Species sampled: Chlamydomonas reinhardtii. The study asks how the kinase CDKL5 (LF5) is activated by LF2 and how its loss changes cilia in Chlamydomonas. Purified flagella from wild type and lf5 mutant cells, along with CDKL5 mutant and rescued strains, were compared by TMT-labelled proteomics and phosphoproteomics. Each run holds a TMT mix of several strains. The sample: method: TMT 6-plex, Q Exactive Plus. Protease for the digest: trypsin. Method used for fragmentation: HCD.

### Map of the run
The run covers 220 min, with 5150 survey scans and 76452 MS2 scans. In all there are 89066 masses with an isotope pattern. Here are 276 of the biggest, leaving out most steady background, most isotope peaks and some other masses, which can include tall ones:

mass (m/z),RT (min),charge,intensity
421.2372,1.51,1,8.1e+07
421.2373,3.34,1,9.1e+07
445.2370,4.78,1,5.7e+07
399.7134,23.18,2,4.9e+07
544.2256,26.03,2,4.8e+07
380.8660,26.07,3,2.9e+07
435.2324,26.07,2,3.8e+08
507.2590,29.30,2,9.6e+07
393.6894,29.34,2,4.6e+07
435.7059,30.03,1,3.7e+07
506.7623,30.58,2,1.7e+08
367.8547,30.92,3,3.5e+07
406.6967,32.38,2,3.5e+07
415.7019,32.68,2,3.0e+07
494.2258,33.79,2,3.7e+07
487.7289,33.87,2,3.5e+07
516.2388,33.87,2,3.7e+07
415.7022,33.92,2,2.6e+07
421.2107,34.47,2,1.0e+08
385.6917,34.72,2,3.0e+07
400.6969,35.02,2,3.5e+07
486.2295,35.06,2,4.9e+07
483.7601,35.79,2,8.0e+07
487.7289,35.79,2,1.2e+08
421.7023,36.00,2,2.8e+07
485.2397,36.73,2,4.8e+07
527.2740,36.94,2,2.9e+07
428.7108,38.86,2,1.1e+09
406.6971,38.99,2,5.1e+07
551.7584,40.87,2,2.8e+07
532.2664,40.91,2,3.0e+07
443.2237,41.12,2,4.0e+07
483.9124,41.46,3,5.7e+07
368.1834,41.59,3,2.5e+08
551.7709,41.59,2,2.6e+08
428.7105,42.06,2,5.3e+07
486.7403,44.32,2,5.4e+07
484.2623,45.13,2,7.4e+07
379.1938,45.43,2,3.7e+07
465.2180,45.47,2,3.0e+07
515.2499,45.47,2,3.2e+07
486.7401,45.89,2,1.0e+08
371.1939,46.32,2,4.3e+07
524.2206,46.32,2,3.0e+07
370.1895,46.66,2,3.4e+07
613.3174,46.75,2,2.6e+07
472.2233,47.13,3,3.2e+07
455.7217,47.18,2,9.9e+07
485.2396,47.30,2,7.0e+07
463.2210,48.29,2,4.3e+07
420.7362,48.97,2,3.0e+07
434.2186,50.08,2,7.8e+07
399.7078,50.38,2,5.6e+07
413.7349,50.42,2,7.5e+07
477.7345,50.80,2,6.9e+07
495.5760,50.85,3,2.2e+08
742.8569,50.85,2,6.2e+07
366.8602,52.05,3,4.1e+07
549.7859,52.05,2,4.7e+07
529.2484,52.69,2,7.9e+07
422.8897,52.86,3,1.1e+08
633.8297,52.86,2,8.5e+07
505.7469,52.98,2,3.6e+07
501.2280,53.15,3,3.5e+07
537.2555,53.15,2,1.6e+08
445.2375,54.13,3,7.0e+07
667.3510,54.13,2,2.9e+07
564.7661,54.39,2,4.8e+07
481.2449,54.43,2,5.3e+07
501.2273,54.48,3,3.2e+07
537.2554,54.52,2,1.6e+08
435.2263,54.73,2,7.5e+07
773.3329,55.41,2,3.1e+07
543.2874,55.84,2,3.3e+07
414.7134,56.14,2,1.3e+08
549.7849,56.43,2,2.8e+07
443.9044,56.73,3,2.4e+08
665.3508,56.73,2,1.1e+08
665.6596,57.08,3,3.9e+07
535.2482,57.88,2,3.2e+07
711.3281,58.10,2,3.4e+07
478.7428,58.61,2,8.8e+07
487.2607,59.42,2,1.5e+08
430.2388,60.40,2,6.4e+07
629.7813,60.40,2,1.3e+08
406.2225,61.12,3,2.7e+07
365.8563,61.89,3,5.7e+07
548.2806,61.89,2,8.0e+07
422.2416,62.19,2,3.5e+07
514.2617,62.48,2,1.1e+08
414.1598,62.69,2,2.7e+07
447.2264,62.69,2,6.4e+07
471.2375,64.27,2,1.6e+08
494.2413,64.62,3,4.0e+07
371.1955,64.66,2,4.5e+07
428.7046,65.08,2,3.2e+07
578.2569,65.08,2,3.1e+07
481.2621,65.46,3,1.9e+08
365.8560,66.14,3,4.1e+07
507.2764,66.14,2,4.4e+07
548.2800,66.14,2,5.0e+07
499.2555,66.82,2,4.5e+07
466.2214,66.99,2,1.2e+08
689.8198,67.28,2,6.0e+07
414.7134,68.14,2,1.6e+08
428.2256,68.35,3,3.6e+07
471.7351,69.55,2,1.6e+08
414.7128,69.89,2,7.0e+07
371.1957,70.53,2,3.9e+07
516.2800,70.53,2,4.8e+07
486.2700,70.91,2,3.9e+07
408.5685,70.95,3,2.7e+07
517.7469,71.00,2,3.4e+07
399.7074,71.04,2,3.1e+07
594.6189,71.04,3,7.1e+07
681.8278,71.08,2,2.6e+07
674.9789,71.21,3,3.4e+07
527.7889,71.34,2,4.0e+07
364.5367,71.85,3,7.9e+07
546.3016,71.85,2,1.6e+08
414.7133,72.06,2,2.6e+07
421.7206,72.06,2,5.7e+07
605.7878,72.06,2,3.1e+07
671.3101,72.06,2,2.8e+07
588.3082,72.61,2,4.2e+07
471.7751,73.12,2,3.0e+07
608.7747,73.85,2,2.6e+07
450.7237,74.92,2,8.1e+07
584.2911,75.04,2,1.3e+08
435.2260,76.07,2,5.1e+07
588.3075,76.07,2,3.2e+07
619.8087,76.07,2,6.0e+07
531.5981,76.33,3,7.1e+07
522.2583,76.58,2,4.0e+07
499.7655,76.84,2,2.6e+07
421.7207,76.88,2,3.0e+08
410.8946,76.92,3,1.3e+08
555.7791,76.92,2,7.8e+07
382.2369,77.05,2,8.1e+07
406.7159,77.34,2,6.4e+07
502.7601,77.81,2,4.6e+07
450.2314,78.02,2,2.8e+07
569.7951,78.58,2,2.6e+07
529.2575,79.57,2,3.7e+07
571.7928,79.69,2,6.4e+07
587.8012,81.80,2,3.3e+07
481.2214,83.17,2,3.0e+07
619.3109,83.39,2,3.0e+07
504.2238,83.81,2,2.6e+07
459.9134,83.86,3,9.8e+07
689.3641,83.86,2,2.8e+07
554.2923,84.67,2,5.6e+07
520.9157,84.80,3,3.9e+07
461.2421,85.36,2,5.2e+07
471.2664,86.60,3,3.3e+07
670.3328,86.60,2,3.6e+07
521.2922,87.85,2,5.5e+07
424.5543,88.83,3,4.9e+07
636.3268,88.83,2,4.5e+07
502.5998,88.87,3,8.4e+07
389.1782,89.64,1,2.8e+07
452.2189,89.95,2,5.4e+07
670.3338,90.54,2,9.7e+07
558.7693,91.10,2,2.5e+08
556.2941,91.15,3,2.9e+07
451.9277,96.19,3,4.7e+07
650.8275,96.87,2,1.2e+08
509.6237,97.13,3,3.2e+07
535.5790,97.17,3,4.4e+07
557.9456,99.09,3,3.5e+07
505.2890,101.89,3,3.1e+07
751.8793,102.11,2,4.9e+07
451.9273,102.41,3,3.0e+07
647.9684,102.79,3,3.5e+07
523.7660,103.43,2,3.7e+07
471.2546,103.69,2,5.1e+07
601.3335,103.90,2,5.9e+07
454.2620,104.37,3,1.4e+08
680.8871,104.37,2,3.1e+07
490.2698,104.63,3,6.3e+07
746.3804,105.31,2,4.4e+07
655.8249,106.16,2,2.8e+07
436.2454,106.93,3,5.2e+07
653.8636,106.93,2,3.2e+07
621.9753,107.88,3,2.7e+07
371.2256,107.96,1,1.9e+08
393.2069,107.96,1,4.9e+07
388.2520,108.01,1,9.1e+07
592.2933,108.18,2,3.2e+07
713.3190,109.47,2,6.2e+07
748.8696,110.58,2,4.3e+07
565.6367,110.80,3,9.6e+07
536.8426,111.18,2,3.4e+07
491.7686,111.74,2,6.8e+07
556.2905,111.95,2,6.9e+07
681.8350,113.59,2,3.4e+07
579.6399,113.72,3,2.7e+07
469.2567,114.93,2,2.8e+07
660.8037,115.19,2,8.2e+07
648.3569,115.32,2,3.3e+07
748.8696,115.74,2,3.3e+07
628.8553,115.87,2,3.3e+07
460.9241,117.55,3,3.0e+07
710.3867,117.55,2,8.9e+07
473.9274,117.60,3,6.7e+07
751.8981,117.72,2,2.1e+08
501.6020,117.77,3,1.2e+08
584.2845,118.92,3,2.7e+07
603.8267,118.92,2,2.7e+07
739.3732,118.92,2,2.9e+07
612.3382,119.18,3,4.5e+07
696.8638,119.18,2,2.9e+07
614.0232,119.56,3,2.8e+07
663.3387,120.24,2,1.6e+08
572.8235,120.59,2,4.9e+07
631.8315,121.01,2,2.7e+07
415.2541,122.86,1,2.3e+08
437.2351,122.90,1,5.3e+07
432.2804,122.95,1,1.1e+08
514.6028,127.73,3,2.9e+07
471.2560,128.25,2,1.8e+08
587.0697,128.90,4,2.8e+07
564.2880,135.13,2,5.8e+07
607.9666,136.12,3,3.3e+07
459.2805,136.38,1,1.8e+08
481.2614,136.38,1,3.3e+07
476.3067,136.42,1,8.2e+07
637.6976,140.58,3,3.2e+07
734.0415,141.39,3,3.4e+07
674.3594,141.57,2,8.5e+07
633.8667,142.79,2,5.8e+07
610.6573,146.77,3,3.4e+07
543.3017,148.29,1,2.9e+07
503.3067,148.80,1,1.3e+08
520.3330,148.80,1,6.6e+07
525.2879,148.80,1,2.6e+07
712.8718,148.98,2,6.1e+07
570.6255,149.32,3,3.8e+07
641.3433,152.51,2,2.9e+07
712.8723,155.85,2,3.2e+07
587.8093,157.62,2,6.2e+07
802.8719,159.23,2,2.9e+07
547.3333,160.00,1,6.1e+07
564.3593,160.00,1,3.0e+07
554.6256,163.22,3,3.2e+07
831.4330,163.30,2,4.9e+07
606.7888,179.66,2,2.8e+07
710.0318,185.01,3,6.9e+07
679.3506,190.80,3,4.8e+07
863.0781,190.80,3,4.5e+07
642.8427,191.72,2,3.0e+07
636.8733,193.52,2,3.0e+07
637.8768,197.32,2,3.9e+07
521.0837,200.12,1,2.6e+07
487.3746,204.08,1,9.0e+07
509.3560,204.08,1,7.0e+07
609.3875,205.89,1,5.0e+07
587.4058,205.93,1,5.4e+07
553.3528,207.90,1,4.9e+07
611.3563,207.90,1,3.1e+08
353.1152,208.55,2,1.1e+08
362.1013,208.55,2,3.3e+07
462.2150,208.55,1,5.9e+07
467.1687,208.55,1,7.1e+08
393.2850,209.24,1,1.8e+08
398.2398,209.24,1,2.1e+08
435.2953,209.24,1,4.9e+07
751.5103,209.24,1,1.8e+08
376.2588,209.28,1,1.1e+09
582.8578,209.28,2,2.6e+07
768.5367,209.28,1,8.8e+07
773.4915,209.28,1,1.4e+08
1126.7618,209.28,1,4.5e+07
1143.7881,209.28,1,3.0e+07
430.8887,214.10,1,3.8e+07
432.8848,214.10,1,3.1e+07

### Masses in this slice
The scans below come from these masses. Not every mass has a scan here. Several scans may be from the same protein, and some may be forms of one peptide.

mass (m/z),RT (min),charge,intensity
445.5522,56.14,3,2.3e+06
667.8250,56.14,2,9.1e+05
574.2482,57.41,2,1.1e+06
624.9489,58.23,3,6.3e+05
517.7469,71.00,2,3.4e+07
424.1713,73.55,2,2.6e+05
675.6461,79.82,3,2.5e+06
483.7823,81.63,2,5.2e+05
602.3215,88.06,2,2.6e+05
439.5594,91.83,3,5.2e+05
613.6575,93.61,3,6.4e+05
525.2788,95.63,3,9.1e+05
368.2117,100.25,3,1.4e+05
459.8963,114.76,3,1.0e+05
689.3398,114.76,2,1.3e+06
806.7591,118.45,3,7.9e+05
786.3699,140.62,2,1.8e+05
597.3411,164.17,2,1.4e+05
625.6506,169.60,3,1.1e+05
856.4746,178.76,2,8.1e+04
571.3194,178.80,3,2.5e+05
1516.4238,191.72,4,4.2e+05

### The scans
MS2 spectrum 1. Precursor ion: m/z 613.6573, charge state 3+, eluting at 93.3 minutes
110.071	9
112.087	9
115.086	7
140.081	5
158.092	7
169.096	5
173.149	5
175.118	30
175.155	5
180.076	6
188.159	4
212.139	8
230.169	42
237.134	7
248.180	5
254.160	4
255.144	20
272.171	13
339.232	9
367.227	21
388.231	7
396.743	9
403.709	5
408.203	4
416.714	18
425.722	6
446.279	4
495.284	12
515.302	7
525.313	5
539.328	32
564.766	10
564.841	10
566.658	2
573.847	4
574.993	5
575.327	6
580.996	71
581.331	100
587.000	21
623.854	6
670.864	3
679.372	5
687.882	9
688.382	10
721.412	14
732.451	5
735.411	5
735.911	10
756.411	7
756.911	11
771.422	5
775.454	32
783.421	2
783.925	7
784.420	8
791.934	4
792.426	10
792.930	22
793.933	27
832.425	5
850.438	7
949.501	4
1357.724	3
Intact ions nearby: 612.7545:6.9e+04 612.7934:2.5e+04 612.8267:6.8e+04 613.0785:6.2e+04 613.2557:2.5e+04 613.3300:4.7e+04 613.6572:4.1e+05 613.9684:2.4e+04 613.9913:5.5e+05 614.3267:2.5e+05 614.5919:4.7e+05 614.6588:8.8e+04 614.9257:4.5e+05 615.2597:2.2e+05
Peak assignments:
175.12: y_1
272.17: y_2
539.33: y_5
396.74: y_7(2+)
446.28: y_8(2+)
525.31: y_10(2+)
367.23: b_1
495.28: b_2
158.09: y_1-NH3
254.16: y_2-H2O
255.14: y_2-NH3
775.45: y_7-NH3
388.23: y_7-NH3(2+)
623.85: y_12-H3PO4(2+)
687.88: y_13-H3PO4(2+)
850.44: b_6-H3PO4
425.72: b_6-H3PO4(2+)
949.50: b_7-H3PO4
735.41: b_12-H3PO4(2+)
339.23: a_1
581.00: p-H3PO4(3+)
169.10: internal PA
110.07: imm H
112.09: imm R-NH3
230.17: cleaved tag
581.33: p-H3PO4(3+) 13C
688.38: y_13-H3PO4(2+) 13C
Assignment: (+229.16)-HQQS(+79.97)GTVPRPAVPR
Match confidence: high
Other possibilities: (+229.16)-HQQSGT(+79.97)VPRPAVPR (very low)
These differ only in where the modification sits.

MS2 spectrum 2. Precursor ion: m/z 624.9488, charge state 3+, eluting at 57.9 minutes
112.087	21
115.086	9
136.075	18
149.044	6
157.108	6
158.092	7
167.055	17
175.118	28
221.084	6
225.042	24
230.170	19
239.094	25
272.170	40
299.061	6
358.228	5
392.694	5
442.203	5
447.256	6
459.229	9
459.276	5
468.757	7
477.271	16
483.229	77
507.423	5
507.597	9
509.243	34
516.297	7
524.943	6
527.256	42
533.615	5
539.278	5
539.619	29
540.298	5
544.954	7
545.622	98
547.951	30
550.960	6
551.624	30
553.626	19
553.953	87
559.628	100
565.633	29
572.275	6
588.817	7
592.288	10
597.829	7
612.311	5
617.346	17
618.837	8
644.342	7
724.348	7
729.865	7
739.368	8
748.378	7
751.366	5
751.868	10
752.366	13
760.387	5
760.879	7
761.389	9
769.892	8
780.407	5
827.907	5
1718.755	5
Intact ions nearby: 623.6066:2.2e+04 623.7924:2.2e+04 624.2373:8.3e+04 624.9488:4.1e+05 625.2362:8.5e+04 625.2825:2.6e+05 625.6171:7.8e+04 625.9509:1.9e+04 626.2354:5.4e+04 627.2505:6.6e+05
Peak assignments:
175.12: y_1
358.23: b_2
459.28: b_3
516.30: b_4
617.35: b_5
780.41: b_6
468.76: b_7(2+)
157.11: y_1-H2O
158.09: y_1-NH3
459.23: y_4-H3PO4
592.29: p-H3PO4(3+)
112.09: imm R-NH3
136.08: imm Y
230.17: cleaved tag
Assignment: (+229.16)-AGTGTYRS(+79.97)GRSQS(+79.97)R
Match confidence: low
Other possibilities: (+229.16)-AGTGTYRSGRS(+79.97)QS(+79.97)R (very low); (+229.16)-AGTGTYRS(+79.97)GRS(+79.97)QSR (very low)
These differ only in where the modification sits.

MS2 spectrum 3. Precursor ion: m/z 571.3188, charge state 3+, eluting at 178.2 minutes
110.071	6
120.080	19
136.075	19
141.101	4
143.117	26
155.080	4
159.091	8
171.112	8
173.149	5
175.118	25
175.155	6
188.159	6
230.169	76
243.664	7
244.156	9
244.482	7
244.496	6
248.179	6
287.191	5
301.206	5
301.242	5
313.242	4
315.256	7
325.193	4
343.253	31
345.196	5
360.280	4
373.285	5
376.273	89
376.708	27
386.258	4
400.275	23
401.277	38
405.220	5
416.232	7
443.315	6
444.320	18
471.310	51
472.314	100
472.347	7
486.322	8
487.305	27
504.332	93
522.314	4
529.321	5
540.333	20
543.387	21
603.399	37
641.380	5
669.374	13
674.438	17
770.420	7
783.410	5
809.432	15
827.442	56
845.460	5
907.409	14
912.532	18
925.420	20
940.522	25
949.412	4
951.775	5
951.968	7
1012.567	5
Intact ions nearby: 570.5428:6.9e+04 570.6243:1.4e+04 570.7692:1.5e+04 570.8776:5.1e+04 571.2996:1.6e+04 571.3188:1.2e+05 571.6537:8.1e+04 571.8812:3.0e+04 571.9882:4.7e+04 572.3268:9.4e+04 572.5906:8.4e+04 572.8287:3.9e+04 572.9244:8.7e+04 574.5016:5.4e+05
Peak assignments:
376.27: y_1
504.33: y_2
603.40: y_3
674.44: y_4
343.25: b_1
471.31: b_2
925.42: b_6
486.32: y_2-H2O
487.31: y_2-NH3
244.16: y_2-NH3(2+)
540.33: b_3-H3PO4
669.37: b_4-H3PO4
770.42: b_5-H3PO4
827.44: b_6-H3PO4
907.41: b_6-H2O
940.52: b_7-H3PO4
315.26: a_1
443.32: a_2
143.12: internal GL-CO
171.11: internal GL
230.17: cleaved tag
Assignment: (+229.16)-LQS(+79.97)ETGLAVQK(+229.16)
Match confidence: high

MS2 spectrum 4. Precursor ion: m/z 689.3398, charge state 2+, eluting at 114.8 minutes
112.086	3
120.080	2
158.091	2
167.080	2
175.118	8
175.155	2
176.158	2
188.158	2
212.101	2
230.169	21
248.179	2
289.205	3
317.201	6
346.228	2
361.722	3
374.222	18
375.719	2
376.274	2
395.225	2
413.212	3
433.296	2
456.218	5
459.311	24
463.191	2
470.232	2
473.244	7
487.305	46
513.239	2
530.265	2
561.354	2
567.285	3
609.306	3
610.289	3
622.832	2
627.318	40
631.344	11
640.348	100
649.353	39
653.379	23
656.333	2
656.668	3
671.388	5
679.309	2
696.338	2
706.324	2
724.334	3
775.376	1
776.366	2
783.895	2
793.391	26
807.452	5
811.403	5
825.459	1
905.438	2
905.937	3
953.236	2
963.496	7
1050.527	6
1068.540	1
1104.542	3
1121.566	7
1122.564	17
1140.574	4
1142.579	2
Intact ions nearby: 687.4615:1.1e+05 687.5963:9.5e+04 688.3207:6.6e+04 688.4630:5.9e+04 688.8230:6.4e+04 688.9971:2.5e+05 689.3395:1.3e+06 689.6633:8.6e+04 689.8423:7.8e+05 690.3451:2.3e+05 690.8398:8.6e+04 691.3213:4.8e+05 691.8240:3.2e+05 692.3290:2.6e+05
Peak assignments:
175.12: y_1
473.24: y_5
530.27: y_6
627.32: y_7
317.20: b_1
374.22: b_2
487.31: b_3
158.09: y_1-NH3
456.22: y_5-NH3
513.24: y_6-NH3
609.31: y_7-H2O
610.29: y_7-NH3
696.34: y_8-H3PO4
793.39: y_9-H3PO4
963.50: y_11-H3PO4
653.38: b_5-H3PO4
807.45: b_7-H3PO4
289.21: a_1
346.23: a_2
459.31: a_3
640.35: p-H3PO4(2+)
212.10: internal GPG
112.09: imm R-NH3
230.17: cleaved tag
Assignment: (+229.16)-SGLPS(+79.97)PGPGGSR
Match confidence: very high

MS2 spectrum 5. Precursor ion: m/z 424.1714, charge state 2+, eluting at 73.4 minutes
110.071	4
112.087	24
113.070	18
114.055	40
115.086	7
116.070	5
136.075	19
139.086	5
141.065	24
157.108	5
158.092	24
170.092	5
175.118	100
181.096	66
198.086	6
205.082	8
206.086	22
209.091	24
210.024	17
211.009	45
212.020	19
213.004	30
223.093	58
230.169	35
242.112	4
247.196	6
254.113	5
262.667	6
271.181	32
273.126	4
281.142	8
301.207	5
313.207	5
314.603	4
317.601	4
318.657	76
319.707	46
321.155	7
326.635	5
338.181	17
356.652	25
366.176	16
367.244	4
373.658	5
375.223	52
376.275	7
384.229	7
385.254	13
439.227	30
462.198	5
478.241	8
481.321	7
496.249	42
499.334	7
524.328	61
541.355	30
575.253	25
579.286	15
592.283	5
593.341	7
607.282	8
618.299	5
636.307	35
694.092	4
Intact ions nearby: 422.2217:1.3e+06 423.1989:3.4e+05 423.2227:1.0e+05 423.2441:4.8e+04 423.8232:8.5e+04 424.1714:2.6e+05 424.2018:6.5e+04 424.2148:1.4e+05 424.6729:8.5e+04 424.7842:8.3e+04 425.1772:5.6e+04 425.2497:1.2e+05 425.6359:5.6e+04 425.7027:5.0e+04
Peak assignments:
175.12: y_1
338.18: y_2
439.23: y_3
496.25: y_4
114.06: b_1
157.11: y_1-H2O
158.09: y_1-NH3
321.16: y_2-NH3
478.24: y_4-H2O
579.29: y_5-H3PO4
636.31: y_6-H3PO4
318.66: y_6-H3PO4(2+)
254.11: b_3-H3PO4
112.09: imm R-NH3
136.08: imm Y
Assignment: (+42.01)-AGT(+79.97)GTYR
Match confidence: very high

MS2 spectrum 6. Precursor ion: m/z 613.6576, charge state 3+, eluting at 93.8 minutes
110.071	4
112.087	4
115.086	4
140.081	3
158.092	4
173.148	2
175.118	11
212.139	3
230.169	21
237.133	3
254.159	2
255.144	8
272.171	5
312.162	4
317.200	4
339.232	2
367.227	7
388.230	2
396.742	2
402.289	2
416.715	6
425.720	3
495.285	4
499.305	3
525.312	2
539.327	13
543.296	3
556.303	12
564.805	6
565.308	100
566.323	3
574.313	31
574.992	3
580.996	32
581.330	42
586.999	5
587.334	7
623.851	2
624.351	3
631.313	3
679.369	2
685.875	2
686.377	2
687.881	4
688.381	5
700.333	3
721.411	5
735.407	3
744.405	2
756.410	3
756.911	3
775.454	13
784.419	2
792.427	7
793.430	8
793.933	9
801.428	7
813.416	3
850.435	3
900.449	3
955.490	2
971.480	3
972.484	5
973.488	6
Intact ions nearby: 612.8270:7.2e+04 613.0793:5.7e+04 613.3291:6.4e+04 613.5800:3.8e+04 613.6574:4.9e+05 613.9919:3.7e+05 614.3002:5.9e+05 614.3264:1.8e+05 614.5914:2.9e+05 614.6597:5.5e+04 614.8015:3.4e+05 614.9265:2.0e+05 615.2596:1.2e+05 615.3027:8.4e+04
Same precursor as scan 1. Recurring here: that scan's b_1, b_2, y_1, y_2, y_5, y_7(2+) and y_10(2+).
Peak assignments:
175.12: y_1
272.17: y_2
539.33: y_5
396.74: y_7(2+)
525.31: y_10(2+)
367.23: b_1
495.29: b_2
158.09: y_1-NH3
254.16: y_2-H2O
255.14: y_2-NH3
775.45: y_7-NH3
388.23: y_7-NH3(2+)
623.85: y_12-H3PO4(2+)
687.88: y_13-H3PO4(2+)
850.44: b_6-H3PO4
425.72: b_6-H3PO4(2+)
685.88: b_11-H3PO4(2+)
735.41: b_12-H3PO4(2+)
339.23: a_1
581.00: p-H3PO4(3+)
110.07: imm H
112.09: imm R-NH3
230.17: cleaved tag
581.33: p-H3PO4(3+) 13C
624.35: y_12-H3PO4(2+) 13C
686.38: b_11-H3PO4(2+) 13C
688.38: y_13-H3PO4(2+) 13C
Assignment: (+229.16)-HQQS(+79.97)GTVPRPAVPR
Match confidence: high
Other possibilities: (+229.16)-HQQSGT(+79.97)VPRPAVPR (very low)
These differ only in where the modification sits.

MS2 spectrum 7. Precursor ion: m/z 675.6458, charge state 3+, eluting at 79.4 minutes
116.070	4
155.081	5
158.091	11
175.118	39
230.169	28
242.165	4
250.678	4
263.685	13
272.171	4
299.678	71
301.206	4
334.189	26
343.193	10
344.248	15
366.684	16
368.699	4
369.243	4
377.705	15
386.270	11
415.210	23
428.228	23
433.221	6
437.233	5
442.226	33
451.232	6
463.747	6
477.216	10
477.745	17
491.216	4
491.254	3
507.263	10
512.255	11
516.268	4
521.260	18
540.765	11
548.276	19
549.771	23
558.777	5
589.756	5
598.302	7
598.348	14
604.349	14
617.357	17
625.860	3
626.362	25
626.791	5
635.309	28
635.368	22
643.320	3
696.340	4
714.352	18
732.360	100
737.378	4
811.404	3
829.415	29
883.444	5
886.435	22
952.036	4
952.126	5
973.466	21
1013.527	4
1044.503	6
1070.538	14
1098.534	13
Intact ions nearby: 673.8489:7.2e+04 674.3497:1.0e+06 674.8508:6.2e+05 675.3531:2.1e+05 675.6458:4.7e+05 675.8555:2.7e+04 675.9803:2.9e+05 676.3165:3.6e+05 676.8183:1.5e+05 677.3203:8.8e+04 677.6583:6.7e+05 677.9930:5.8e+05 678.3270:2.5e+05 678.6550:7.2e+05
Peak assignments:
175.12: y_1
491.25: y_5
548.28: y_6
635.31: y_7
732.36: y_8
366.68: y_8(2+)
829.42: y_9
415.21: y_9(2+)
886.44: y_10
973.47: y_11
1044.50: y_12
386.27: b_1
242.17: b_2(2+)
598.35: b_3
299.68: b_3(2+)
343.19: b_4(2+)
491.22: b_6(2+)
158.09: y_1-NH3
714.35: y_8-H2O
811.40: y_9-H2O
334.19: b_4-H2O(2+)
377.71: b_5-H3PO4(2+)
883.44: b_6-H3PO4
442.23: b_6-H3PO4(2+)
477.75: b_7-H3PO4(2+)
521.26: b_8-H3PO4(2+)
1098.53: b_9-H3PO4
549.77: b_9-H3PO4(2+)
589.76: b_9-H2O(2+)
598.30: b_10-H3PO4(2+)
155.08: internal GP
230.17: cleaved tag
Assignment: (+229.16)-RPDSS(+79.97)EASGPPSGSASAR
Match confidence: low
Other possibilities: (+229.16)-RPDS(+79.97)SEASGPPSGSASAR (low)
These differ only in where the modification sits.

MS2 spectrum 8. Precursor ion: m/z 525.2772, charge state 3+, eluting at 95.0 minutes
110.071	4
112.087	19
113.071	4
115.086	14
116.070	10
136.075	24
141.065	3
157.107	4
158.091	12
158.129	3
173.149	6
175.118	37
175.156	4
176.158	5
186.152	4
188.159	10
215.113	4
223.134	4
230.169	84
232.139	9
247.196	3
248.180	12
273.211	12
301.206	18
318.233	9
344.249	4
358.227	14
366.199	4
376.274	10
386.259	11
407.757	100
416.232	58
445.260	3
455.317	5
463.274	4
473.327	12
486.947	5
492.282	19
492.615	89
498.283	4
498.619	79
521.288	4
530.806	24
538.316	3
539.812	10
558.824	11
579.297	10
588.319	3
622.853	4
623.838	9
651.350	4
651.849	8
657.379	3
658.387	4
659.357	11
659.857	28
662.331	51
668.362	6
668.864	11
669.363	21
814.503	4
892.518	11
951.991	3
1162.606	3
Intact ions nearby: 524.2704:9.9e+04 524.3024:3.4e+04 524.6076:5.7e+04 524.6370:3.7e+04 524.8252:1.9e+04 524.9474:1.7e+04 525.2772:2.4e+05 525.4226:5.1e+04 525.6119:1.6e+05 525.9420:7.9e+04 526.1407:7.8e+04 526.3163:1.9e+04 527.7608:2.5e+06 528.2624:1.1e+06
Peak assignments:
175.12: y_1
232.14: y_2
814.50: y_5
407.76: y_5(2+)
301.21: b_1
416.23: b_2
579.30: b_3
157.11: y_1-H2O
158.09: y_1-NH3
215.11: y_2-NH3
530.81: y_7-H3PO4(2+)
588.32: y_8-H3PO4(2+)
662.33: b_4-H3PO4
558.82: b_6-H3PO4(2+)
622.85: b_7-H3PO4(2+)
273.21: a_1
492.62: p-H3PO4(3+)
455.32: internal PK(+229.16)
112.09: imm R-NH3
136.08: imm Y
230.17: cleaved tag
Assignment: (+229.16)-ADYT(+79.97)PK(+229.16)QGR
Match confidence: very high

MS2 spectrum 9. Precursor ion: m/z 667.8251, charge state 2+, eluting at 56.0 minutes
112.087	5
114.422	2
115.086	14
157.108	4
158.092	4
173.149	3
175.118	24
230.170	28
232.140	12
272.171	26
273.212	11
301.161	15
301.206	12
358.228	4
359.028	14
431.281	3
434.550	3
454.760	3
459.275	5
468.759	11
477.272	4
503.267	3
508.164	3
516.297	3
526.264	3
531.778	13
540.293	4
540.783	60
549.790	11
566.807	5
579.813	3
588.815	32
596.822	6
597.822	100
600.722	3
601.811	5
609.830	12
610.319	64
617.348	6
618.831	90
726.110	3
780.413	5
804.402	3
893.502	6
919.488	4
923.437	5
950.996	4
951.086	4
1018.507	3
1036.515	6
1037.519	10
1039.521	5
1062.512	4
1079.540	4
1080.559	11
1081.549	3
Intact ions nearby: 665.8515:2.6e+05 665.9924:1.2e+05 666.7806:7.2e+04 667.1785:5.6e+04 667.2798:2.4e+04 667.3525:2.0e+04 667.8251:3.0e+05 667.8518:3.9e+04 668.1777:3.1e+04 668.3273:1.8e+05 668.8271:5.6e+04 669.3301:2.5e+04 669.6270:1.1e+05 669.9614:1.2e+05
Peak assignments:
175.12: y_1
232.14: y_2
301.21: b_1
358.23: b_2
459.28: b_3
516.30: b_4
617.35: b_5
780.41: b_6
468.76: b_7(2+)
157.11: y_1-H2O
158.09: y_1-NH3
301.16: y_3-H3PO4
919.49: b_7-NH3
503.27: b_8-H3PO4(2+)
531.78: b_9-H3PO4(2+)
273.21: a_1
431.28: a_3
618.83: p-H3PO4(2+)
112.09: imm R-NH3
230.17: cleaved tag
Assignment: (+229.16)-AGTGTYRS(+79.97)GR
Match confidence: very high

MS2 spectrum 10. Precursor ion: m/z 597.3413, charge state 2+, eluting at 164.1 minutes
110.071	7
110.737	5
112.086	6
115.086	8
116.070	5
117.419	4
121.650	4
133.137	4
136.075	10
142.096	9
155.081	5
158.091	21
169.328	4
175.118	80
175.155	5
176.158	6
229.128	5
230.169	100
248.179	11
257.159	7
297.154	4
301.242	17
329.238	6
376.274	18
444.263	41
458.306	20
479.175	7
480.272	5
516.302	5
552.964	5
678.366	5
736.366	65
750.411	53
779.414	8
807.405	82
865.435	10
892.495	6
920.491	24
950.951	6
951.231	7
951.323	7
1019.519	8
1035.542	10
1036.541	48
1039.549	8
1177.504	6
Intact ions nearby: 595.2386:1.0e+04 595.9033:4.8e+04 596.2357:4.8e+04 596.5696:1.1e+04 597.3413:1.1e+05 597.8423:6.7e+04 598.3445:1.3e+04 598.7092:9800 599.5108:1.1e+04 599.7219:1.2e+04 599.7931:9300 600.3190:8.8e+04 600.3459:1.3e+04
Peak assignments:
175.12: y_1
458.31: y_4
750.41: y_6
865.44: y_7
329.24: b_1
444.26: b_2
736.37: b_4
807.41: b_5
920.49: b_6
158.09: y_1-NH3
257.16: y_2-NH3
301.24: a_1
779.41: a_5
892.50: a_6
479.18: internal DYEA
112.09: imm R-NH3
136.08: imm Y
230.17: cleaved tag
Assignment: (+229.16)-VDYEAIVR
Match confidence: very high

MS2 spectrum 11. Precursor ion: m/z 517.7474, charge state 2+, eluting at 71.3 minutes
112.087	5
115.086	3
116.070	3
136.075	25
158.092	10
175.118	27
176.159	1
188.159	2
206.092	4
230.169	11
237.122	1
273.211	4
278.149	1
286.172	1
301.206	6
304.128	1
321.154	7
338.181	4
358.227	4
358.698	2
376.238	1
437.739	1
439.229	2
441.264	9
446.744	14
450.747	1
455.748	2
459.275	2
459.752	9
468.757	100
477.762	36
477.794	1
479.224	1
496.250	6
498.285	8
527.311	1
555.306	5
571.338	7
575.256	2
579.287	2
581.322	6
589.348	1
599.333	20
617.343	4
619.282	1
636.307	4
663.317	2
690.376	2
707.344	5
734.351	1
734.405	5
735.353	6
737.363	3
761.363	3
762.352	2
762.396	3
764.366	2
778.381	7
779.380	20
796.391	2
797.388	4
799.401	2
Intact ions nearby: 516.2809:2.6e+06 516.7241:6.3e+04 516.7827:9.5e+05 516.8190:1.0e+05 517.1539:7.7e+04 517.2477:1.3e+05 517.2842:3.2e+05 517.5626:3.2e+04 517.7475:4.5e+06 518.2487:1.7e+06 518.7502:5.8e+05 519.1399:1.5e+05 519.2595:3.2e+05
Against scan 5, the neutral mass is about 187.15 Da heavier. The peaks in common include that scan's y_1, y_2, y_3 and y_4. Moved by the same mass: that scan's b_1 to 301.21.
Peak assignments:
175.12: y_1
338.18: y_2
439.23: y_3
496.25: y_4
301.21: b_1
358.23: b_2
158.09: y_1-NH3
321.15: y_2-NH3
479.22: y_4-NH3
579.29: y_5-H3PO4
636.31: y_6-H3PO4
441.26: b_3-H3PO4
498.29: b_4-H3PO4
599.33: b_5-H3PO4
762.40: b_6-H3PO4
273.21: a_1
468.76: p-H3PO4(2+)
112.09: imm R-NH3
136.08: imm Y
230.17: cleaved tag
Assignment: (+229.16)-AGT(+79.97)GTYR
Match confidence: very high

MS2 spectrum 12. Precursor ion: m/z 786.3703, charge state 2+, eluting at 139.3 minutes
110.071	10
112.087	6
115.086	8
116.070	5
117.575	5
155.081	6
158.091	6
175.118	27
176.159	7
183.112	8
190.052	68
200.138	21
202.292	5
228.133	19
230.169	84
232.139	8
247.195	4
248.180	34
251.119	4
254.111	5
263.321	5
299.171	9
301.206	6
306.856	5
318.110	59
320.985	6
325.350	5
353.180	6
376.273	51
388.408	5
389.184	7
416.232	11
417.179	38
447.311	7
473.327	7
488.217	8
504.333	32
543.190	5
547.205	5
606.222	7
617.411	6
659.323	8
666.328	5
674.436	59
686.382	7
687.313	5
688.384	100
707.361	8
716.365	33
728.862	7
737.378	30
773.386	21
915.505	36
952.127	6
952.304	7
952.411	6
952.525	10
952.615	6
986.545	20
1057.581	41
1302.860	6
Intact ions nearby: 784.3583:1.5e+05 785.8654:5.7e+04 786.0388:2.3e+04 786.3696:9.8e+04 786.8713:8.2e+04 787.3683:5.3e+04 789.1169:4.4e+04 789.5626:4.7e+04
Peak assignments:
376.27: y_1
504.33: y_2
617.41: y_3
674.44: y_4
190.05: b_1
318.11: b_2
417.18: b_3
488.22: b_4
915.51: y_7-H3PO4
986.55: y_8-H3PO4
1057.58: y_9-H3PO4
254.11: b_2-CH4SO
353.18: b_3-CH4SO
389.18: a_3
737.38: p-H3PO4(2+)
200.14: internal QV-CO
228.13: internal QV
299.17: internal QVA
230.17: cleaved tag
Assignment: (+42.01)-M(+15.99)QVAAGS(+79.97)DGIQK(+229.16)
Match confidence: very high

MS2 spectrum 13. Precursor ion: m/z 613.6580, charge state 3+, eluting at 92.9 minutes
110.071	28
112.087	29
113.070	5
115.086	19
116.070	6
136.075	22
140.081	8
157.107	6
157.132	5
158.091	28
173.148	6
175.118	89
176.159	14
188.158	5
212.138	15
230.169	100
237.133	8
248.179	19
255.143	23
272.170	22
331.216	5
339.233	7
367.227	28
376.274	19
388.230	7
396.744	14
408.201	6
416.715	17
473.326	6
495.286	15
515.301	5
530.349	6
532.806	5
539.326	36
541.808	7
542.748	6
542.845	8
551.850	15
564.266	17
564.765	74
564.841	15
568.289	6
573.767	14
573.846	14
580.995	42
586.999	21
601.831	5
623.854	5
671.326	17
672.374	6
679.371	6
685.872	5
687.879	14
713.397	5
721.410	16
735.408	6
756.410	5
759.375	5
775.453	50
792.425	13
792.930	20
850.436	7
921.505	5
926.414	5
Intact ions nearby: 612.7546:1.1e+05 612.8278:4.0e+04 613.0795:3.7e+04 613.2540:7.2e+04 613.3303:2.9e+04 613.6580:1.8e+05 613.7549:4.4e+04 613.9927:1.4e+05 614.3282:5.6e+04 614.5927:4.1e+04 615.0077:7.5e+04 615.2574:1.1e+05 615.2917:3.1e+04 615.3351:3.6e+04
The same precursor as scan 6. Shared peaks include that scan's b_1, b_2, y_1, y_2, y_5 and y_7(2+).
Peak assignments:
175.12: y_1
272.17: y_2
539.33: y_5
396.74: y_7(2+)
367.23: b_1
495.29: b_2
157.11: y_1-H2O
158.09: y_1-NH3
255.14: y_2-NH3
775.45: y_7-NH3
388.23: y_7-NH3(2+)
623.85: y_12-H3PO4(2+)
687.88: y_13-H3PO4(2+)
850.44: b_6-H3PO4
601.83: b_9-H3PO4(2+)
685.87: b_11-H3PO4(2+)
735.41: b_12-H3PO4(2+)
339.23: a_1
581.00: p-H3PO4(3+)
110.07: imm H
112.09: imm R-NH3
230.17: cleaved tag
Assignment: (+229.16)-HQQS(+79.97)GTVPRPAVPR
Match confidence: moderate
Other possibilities: (+229.16)-HQQSGT(+79.97)VPRPAVPR (very low)
These differ only in where the modification sits.

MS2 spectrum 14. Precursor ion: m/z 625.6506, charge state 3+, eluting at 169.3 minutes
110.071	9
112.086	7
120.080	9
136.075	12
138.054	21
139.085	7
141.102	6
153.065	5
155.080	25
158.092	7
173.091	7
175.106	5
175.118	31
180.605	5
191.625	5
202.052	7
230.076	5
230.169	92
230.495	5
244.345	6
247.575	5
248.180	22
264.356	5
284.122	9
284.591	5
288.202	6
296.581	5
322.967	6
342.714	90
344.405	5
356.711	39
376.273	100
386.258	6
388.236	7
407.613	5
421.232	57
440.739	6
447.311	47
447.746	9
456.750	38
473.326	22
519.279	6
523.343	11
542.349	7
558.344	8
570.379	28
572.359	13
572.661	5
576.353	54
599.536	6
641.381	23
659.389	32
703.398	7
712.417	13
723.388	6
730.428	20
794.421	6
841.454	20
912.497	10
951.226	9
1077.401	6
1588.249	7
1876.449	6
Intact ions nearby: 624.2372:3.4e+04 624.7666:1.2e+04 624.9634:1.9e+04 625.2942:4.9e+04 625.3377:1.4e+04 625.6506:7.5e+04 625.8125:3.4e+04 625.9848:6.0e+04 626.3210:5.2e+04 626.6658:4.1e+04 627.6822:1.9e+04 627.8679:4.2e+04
Peak assignments:
376.27: y_1
447.31: y_2
576.35: y_3
723.39: y_4
794.42: y_5
388.24: b_2
572.36: b_4
558.34: y_3-H2O
659.39: y_4-CH4SO
730.43: y_5-CH4SO
641.38: b_5-H3PO4
712.42: b_6-H3PO4
841.45: b_7-H3PO4
912.50: b_8-H3PO4
230.17: cleaved tag
Assignment: (+229.16)-ASALS(+79.97)AEAAAM(+15.99)EAK(+229.16)
Match confidence: very high

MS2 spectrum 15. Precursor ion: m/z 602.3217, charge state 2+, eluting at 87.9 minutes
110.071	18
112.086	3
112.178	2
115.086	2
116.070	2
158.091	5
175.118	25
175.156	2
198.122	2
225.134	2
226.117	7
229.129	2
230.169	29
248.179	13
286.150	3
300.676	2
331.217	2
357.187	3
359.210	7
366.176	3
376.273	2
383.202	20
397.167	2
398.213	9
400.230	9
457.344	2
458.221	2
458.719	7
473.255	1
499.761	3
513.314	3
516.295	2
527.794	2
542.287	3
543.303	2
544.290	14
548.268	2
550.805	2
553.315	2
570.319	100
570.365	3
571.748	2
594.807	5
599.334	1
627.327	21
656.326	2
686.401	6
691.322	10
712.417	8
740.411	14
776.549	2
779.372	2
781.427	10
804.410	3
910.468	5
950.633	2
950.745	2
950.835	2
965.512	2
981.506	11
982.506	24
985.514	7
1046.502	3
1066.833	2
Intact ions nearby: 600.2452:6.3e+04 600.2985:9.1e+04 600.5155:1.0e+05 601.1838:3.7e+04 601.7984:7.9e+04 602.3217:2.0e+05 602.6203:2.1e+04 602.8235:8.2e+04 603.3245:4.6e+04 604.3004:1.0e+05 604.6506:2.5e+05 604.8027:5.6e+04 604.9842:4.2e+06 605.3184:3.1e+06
Peak assignments:
175.12: y_1
400.23: y_3
513.31: y_4
359.21: b_1
473.26: b_3
544.29: b_4
691.32: b_5
804.41: b_6
158.09: y_1-NH3
286.15: y_2-NH3
383.20: y_3-NH3
781.43: y_8-CH4SO
627.33: b_5-CH4SO
740.41: b_6-CH4SO
331.22: a_1
516.30: a_4
570.32: p-CH4SO(2+)
112.09: imm R-NH3
230.17: cleaved tag
Assignment: (+229.16)-EGGAM(+15.99)IPQR
Match confidence: very high

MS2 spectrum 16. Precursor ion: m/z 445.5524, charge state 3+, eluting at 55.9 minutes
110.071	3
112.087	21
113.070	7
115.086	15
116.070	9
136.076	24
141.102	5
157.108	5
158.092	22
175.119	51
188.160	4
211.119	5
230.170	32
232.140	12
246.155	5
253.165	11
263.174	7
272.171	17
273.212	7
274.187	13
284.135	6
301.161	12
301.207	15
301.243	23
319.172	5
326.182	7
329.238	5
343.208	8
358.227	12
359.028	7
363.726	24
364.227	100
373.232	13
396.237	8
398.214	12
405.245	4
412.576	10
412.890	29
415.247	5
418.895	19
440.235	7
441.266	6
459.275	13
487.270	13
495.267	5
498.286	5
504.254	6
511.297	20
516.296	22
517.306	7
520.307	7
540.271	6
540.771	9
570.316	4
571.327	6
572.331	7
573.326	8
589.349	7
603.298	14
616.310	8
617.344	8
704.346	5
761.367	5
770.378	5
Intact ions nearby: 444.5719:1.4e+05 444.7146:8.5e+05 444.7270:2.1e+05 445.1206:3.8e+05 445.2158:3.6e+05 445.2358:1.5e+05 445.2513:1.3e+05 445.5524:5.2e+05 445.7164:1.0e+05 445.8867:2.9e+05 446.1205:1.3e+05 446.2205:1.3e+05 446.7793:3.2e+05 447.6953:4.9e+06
The same neutral mass as scan 9, at another charge and at about the same time. The peaks in common include that scan's b_1, b_2, b_3, b_4, b_5, y_1 and y_2.
Peak assignments:
175.12: y_1
232.14: y_2
301.21: b_1
358.23: b_2
459.28: b_3
516.30: b_4
617.34: b_5
157.11: y_1-H2O
158.09: y_1-NH3
301.16: y_3-H3PO4
441.27: b_3-H2O
498.29: b_4-H2O
273.21: a_1
589.35: a_5
412.89: p-H3PO4(3+)
112.09: imm R-NH3
136.08: imm Y
230.17: cleaved tag
Assignment: (+229.16)-AGTGTYRS(+79.97)GR
Match confidence: moderate
Other possibilities: (+229.16)-AGTGTY(+79.97)RSGR (very low); (+229.16)-AGTGT(+79.97)YRSGR (very low)
These differ only in where the modification sits.

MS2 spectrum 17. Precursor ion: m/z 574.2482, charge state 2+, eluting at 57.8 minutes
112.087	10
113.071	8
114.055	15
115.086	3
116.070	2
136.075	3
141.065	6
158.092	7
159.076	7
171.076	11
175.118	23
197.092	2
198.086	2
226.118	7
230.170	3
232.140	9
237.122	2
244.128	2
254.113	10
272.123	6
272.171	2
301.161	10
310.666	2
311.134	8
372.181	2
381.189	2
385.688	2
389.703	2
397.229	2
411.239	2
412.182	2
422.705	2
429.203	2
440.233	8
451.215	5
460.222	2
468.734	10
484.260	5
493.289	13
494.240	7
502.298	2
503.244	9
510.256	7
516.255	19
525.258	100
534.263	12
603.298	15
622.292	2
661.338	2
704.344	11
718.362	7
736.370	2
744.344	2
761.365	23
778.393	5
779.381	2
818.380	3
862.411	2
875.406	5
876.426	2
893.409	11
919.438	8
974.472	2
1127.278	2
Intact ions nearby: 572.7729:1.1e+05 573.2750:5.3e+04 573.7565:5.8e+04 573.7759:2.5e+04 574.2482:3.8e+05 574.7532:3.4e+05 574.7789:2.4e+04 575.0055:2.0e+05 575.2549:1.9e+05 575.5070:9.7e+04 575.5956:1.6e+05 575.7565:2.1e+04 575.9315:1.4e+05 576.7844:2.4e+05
Relative to scan 9, the neutral mass is about 187.15 Da lighter. Recurring here: scan 9's y_1 and y_2. Shifted by that mass: scan 9's b_1 to 114.06, b_2 to 171.08, b_3 to 272.12.
Peak assignments:
175.12: y_1
232.14: y_2
114.06: b_1
171.08: b_2
272.12: b_3
158.09: y_1-NH3
301.16: y_3-H3PO4
310.67: y_5-H3PO4(2+)
778.39: y_7-H3PO4
389.70: y_7-H3PO4(2+)
468.73: y_9-H3PO4(2+)
254.11: b_3-H2O
311.13: b_4-H2O
412.18: b_5-H2O
818.38: b_8-H3PO4
244.13: a_3
525.26: p-H3PO4(2+)
141.07: internal GT-H2O
159.08: internal GT
112.09: imm R-NH3
136.08: imm Y
Assignment: (+42.01)-AGTGTYRS(+79.97)GR
Match confidence: very high

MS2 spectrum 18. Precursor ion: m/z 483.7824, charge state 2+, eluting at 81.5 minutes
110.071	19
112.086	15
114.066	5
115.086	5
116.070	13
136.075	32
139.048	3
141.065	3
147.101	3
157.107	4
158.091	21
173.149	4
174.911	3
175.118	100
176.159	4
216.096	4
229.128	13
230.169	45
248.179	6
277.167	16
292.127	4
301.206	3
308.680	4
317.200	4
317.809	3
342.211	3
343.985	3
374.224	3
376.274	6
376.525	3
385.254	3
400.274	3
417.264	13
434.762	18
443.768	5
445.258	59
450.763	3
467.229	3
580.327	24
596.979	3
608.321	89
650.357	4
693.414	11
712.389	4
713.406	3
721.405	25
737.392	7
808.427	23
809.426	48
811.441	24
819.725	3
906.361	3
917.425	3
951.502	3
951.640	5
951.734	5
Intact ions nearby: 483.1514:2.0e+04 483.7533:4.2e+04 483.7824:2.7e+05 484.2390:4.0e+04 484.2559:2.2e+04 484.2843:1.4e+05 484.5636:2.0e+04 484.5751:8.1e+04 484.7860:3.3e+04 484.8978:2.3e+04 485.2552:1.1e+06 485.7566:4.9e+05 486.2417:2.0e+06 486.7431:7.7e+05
Peak assignments:
175.12: y_1
650.36: y_6
317.20: b_1
374.22: b_2
445.26: b_3
608.32: b_4
721.41: b_5
157.11: y_1-H2O
158.09: y_1-NH3
229.13: y_2-NH3
342.21: y_3-NH3
417.26: a_3
580.33: a_4
693.41: a_5
292.13: internal GAY
112.09: imm R-NH3
136.08: imm Y
230.17: cleaved tag
Assignment: (+229.16)-SGAYIAR
Match confidence: high

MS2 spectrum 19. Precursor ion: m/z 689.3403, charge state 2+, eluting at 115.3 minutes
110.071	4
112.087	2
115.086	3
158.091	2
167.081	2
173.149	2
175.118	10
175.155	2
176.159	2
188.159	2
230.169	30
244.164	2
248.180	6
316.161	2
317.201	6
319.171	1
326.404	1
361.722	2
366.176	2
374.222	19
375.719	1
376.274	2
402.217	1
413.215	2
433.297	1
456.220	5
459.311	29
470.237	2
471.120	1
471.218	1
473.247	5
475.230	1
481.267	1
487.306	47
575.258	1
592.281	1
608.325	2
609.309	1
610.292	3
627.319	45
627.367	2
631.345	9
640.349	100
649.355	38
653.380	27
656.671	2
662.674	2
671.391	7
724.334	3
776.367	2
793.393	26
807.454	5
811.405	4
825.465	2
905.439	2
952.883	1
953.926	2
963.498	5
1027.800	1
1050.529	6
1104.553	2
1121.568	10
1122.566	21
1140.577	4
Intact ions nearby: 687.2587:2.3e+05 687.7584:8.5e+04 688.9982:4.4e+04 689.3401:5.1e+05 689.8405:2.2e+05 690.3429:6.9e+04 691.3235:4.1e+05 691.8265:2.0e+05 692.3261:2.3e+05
The same precursor as scan 4. Shared peaks include that scan's b_1, b_2, b_3, y_1, y_5 and y_7.
Peak assignments:
175.12: y_1
319.17: y_3
473.25: y_5
627.32: y_7
317.20: b_1
374.22: b_2
487.31: b_3
158.09: y_1-NH3
456.22: y_5-NH3
609.31: y_7-H2O
610.29: y_7-NH3
793.39: y_9-H3PO4
963.50: y_11-H3PO4
653.38: b_5-H3PO4
807.45: b_7-H3PO4
459.31: a_3
640.35: p-H3PO4(2+)
366.18: internal PGPGG
112.09: imm R-NH3
230.17: cleaved tag
Assignment: (+229.16)-SGLPS(+79.97)PGPGGSR
Match confidence: very high

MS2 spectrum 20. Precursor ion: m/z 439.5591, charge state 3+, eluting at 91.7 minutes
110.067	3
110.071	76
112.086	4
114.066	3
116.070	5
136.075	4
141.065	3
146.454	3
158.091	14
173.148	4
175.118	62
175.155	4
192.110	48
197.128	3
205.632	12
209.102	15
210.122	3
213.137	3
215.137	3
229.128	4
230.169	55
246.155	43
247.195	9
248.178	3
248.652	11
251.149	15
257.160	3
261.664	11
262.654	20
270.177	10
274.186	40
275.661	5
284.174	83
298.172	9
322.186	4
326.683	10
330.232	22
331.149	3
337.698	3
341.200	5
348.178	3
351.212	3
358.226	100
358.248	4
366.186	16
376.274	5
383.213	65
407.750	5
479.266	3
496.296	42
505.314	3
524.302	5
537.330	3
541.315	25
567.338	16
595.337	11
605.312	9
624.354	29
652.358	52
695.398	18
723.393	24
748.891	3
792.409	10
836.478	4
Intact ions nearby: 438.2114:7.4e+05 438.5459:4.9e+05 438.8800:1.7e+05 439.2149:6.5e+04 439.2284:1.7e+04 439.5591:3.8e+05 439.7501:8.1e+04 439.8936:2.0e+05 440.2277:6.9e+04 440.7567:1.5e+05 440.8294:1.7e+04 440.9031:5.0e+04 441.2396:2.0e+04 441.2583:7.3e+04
Peak assignments:
175.12: y_1
246.16: y_2
383.21: y_3
192.11: y_3(2+)
496.30: y_4
248.65: y_4(2+)
567.34: y_5
624.35: y_6
358.23: b_1
158.09: y_1-NH3
229.13: y_2-NH3
366.19: y_3-NH3
479.27: y_4-NH3
524.30: b_3-H3PO4
595.34: b_4-H3PO4
652.36: b_5-H3PO4
723.39: b_6-H3PO4
836.48: b_7-H3PO4
330.23: a_1
209.10: internal HA
251.15: internal LH
322.19: internal ALH
110.07: imm H
112.09: imm R-NH3
230.17: cleaved tag
Assignment: (+229.16)-QPS(+79.97)AGALHAR
Match confidence: very high

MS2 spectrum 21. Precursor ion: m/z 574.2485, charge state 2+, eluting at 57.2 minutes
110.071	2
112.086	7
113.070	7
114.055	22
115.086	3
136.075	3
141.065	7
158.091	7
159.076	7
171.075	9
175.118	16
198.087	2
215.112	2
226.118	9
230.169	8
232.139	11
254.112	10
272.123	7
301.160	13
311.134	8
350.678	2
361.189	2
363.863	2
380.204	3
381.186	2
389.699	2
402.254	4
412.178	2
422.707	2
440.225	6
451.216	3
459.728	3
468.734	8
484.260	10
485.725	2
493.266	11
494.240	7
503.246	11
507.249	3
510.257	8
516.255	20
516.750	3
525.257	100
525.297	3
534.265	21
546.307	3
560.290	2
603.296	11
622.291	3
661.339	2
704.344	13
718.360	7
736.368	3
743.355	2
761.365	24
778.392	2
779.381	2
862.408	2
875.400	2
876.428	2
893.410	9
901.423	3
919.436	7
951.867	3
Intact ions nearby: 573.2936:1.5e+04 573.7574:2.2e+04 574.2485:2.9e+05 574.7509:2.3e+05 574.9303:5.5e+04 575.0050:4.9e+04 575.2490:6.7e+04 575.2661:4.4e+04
The same precursor as scan 17. The peaks in common include scan 17's b_1, b_2, b_3, y_1 and y_2.
Peak assignments:
175.12: y_1
232.14: y_2
114.06: b_1
171.08: b_2
272.12: b_3
158.09: y_1-NH3
215.11: y_2-NH3
301.16: y_3-H3PO4
361.19: y_6-H3PO4(2+)
778.39: y_7-H3PO4
389.70: y_7-H3PO4(2+)
440.23: y_8-H3PO4(2+)
468.73: y_9-H3PO4(2+)
254.11: b_3-H2O
311.13: b_4-H2O
412.18: b_5-H2O
875.40: b_9-H3PO4
525.26: p-H3PO4(2+)
141.07: internal GT-H2O
159.08: internal GT
112.09: imm R-NH3
136.08: imm Y
Assignment: (+42.01)-AGTGTYRS(+79.97)GR
Match confidence: high
Other possibilities: (+42.01)-AGTGT(+79.97)YRSGR (very low)
These differ only in where the modification sits.

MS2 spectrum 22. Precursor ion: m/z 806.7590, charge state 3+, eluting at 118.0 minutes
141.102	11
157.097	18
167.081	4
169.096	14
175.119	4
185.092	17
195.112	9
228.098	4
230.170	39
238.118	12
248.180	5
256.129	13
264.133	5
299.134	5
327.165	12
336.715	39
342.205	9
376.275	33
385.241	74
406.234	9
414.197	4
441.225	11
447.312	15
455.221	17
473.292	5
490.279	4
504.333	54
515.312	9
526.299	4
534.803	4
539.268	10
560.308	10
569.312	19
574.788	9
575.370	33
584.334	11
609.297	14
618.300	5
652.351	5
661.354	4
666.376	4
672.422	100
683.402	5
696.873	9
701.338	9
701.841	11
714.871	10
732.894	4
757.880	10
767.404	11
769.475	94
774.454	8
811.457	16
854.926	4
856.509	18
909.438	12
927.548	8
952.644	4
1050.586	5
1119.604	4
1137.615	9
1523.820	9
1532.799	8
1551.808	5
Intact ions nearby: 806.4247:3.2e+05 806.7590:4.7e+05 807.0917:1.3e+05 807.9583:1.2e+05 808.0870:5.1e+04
Peak assignments: no ion series assigned
Assignment: no reliable match

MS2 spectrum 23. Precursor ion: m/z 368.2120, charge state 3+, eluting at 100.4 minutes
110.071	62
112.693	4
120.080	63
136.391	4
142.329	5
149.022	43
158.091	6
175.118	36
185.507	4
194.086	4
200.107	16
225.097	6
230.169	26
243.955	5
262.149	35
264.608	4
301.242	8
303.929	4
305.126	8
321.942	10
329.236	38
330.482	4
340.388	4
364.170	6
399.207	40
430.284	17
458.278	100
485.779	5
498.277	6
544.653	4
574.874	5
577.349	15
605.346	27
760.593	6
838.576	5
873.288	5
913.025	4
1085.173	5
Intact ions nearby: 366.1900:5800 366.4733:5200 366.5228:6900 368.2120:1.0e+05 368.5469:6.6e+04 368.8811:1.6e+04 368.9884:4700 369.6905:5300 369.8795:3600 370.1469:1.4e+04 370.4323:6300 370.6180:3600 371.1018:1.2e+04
Peak assignments:
175.12: y_1
262.15: y_2
399.21: y_3
200.11: y_3(2+)
498.28: y_4
329.24: b_1
458.28: b_2
605.35: b_3
158.09: y_1-NH3
301.24: a_1
430.28: a_2
577.35: a_3
225.10: internal HS
110.07: imm H
120.08: imm F
230.17: cleaved tag
Assignment: (+229.16)-VEFVHSR
Match confidence: very high

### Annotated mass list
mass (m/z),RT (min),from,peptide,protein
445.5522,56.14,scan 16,(+229.16)-AGTGTYRS(+79.97)GR (site uncertain),Uncharacterized protein (A8J6L0)
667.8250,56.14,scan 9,(+229.16)-AGTGTYRS(+79.97)GR,Uncharacterized protein (A8J6L0)
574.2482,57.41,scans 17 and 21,(+42.01)-AGTGTYRS(+79.97)GR,Uncharacterized protein (A8J6L0)
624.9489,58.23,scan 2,(+229.16)-AGTGTYRS(+79.97)GRSQS(+79.97)R (site uncertain),Uncharacterized protein (A8J6L0)
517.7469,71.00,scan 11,(+229.16)-AGT(+79.97)GTYR,Uncharacterized protein (A8J6L0)
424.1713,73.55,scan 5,(+42.01)-AGT(+79.97)GTYR,Uncharacterized protein (A8J6L0)
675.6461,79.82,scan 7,(+229.16)-RPDSS(+79.97)EASGPPSGSASAR (site uncertain),Uncharacterized protein (A8IKI6)
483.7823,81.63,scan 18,(+229.16)-SGAYIAR,METM
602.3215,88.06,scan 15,(+229.16)-EGGAM(+15.99)IPQR,METM
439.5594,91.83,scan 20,(+229.16)-QPS(+79.97)AGALHAR,RING-type domain-containing protein (A0A2K3CWU2)
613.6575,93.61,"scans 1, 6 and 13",(+229.16)-HQQS(+79.97)GTVPRPAVPR (site uncertain),non-specific serine/threonine protein kinase (A8IYG8)
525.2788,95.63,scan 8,(+229.16)-ADYT(+79.97)PK(+229.16)QGR,Uncharacterized protein (A8J6L0)
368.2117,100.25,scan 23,(+229.16)-VEFVHSR,non-specific serine/threonine protein kinase (A8IYG8)
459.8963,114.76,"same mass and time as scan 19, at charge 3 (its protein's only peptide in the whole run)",(+229.16)-SGLPS(+79.97)PGPGGSR,Cyclic nucleotide-binding domain-containing protein (A0A2K3CPD1) (rests on one peptide)
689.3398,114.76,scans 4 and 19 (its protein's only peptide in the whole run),(+229.16)-SGLPS(+79.97)PGPGGSR,Cyclic nucleotide-binding domain-containing protein (A0A2K3CPD1) (rests on one peptide)
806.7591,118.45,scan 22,not assigned,-
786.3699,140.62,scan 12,(+42.01)-M(+15.99)QVAAGS(+79.97)DGIQK(+229.16),V-type proton ATPase subunit G (A8JC42)
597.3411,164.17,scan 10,(+229.16)-VDYEAIVR,METM
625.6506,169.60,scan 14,(+229.16)-ASALS(+79.97)AEAAAM(+15.99)EAK(+229.16),Uncharacterized protein (A8IKI6)
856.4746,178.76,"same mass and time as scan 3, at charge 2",(+229.16)-LQS(+79.97)ETGLAVQK(+229.16),V-type proton ATPase subunit G (A8JC42)
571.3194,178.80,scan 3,(+229.16)-LQS(+79.97)ETGLAVQK(+229.16),V-type proton ATPase subunit G (A8JC42)
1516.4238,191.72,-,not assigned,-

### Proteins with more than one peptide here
- Scans 1, 6, 13 and 23: 2 peptides of non-specific serine/threonine protein kinase (CHLRE_12g549750v5, A8IYG8). These scans cover residues 118-124 and 297-310 of its 333 residues.
- Scans 2, 5, 8, 9, 11, 16, 17 and 21: 4 peptides of Uncharacterized protein (CHLRE_17g724400v5, A8J6L0). These scans cover residues 2-15 and 99-107 of its 286 residues.
- Scans 3 and 12: 2 peptides of V-type proton ATPase subunit G (CHLRE_11g468550v5, A8JC42). These scans cover residues 1-12 and 75-85 of its 110 residues.
- Scans 7 and 14: 2 peptides of Uncharacterized protein (CHLRE_12g509700v5, A8IKI6). These scans cover residues 7-20 and 80-97 of its 398 residues.
- Scans 10, 15 and 18: 3 peptides of S-adenosylmethionine synthase (METM, A8HYU5). These scans cover residues 66-73, 182-190 and 284-290 of its 390 residues.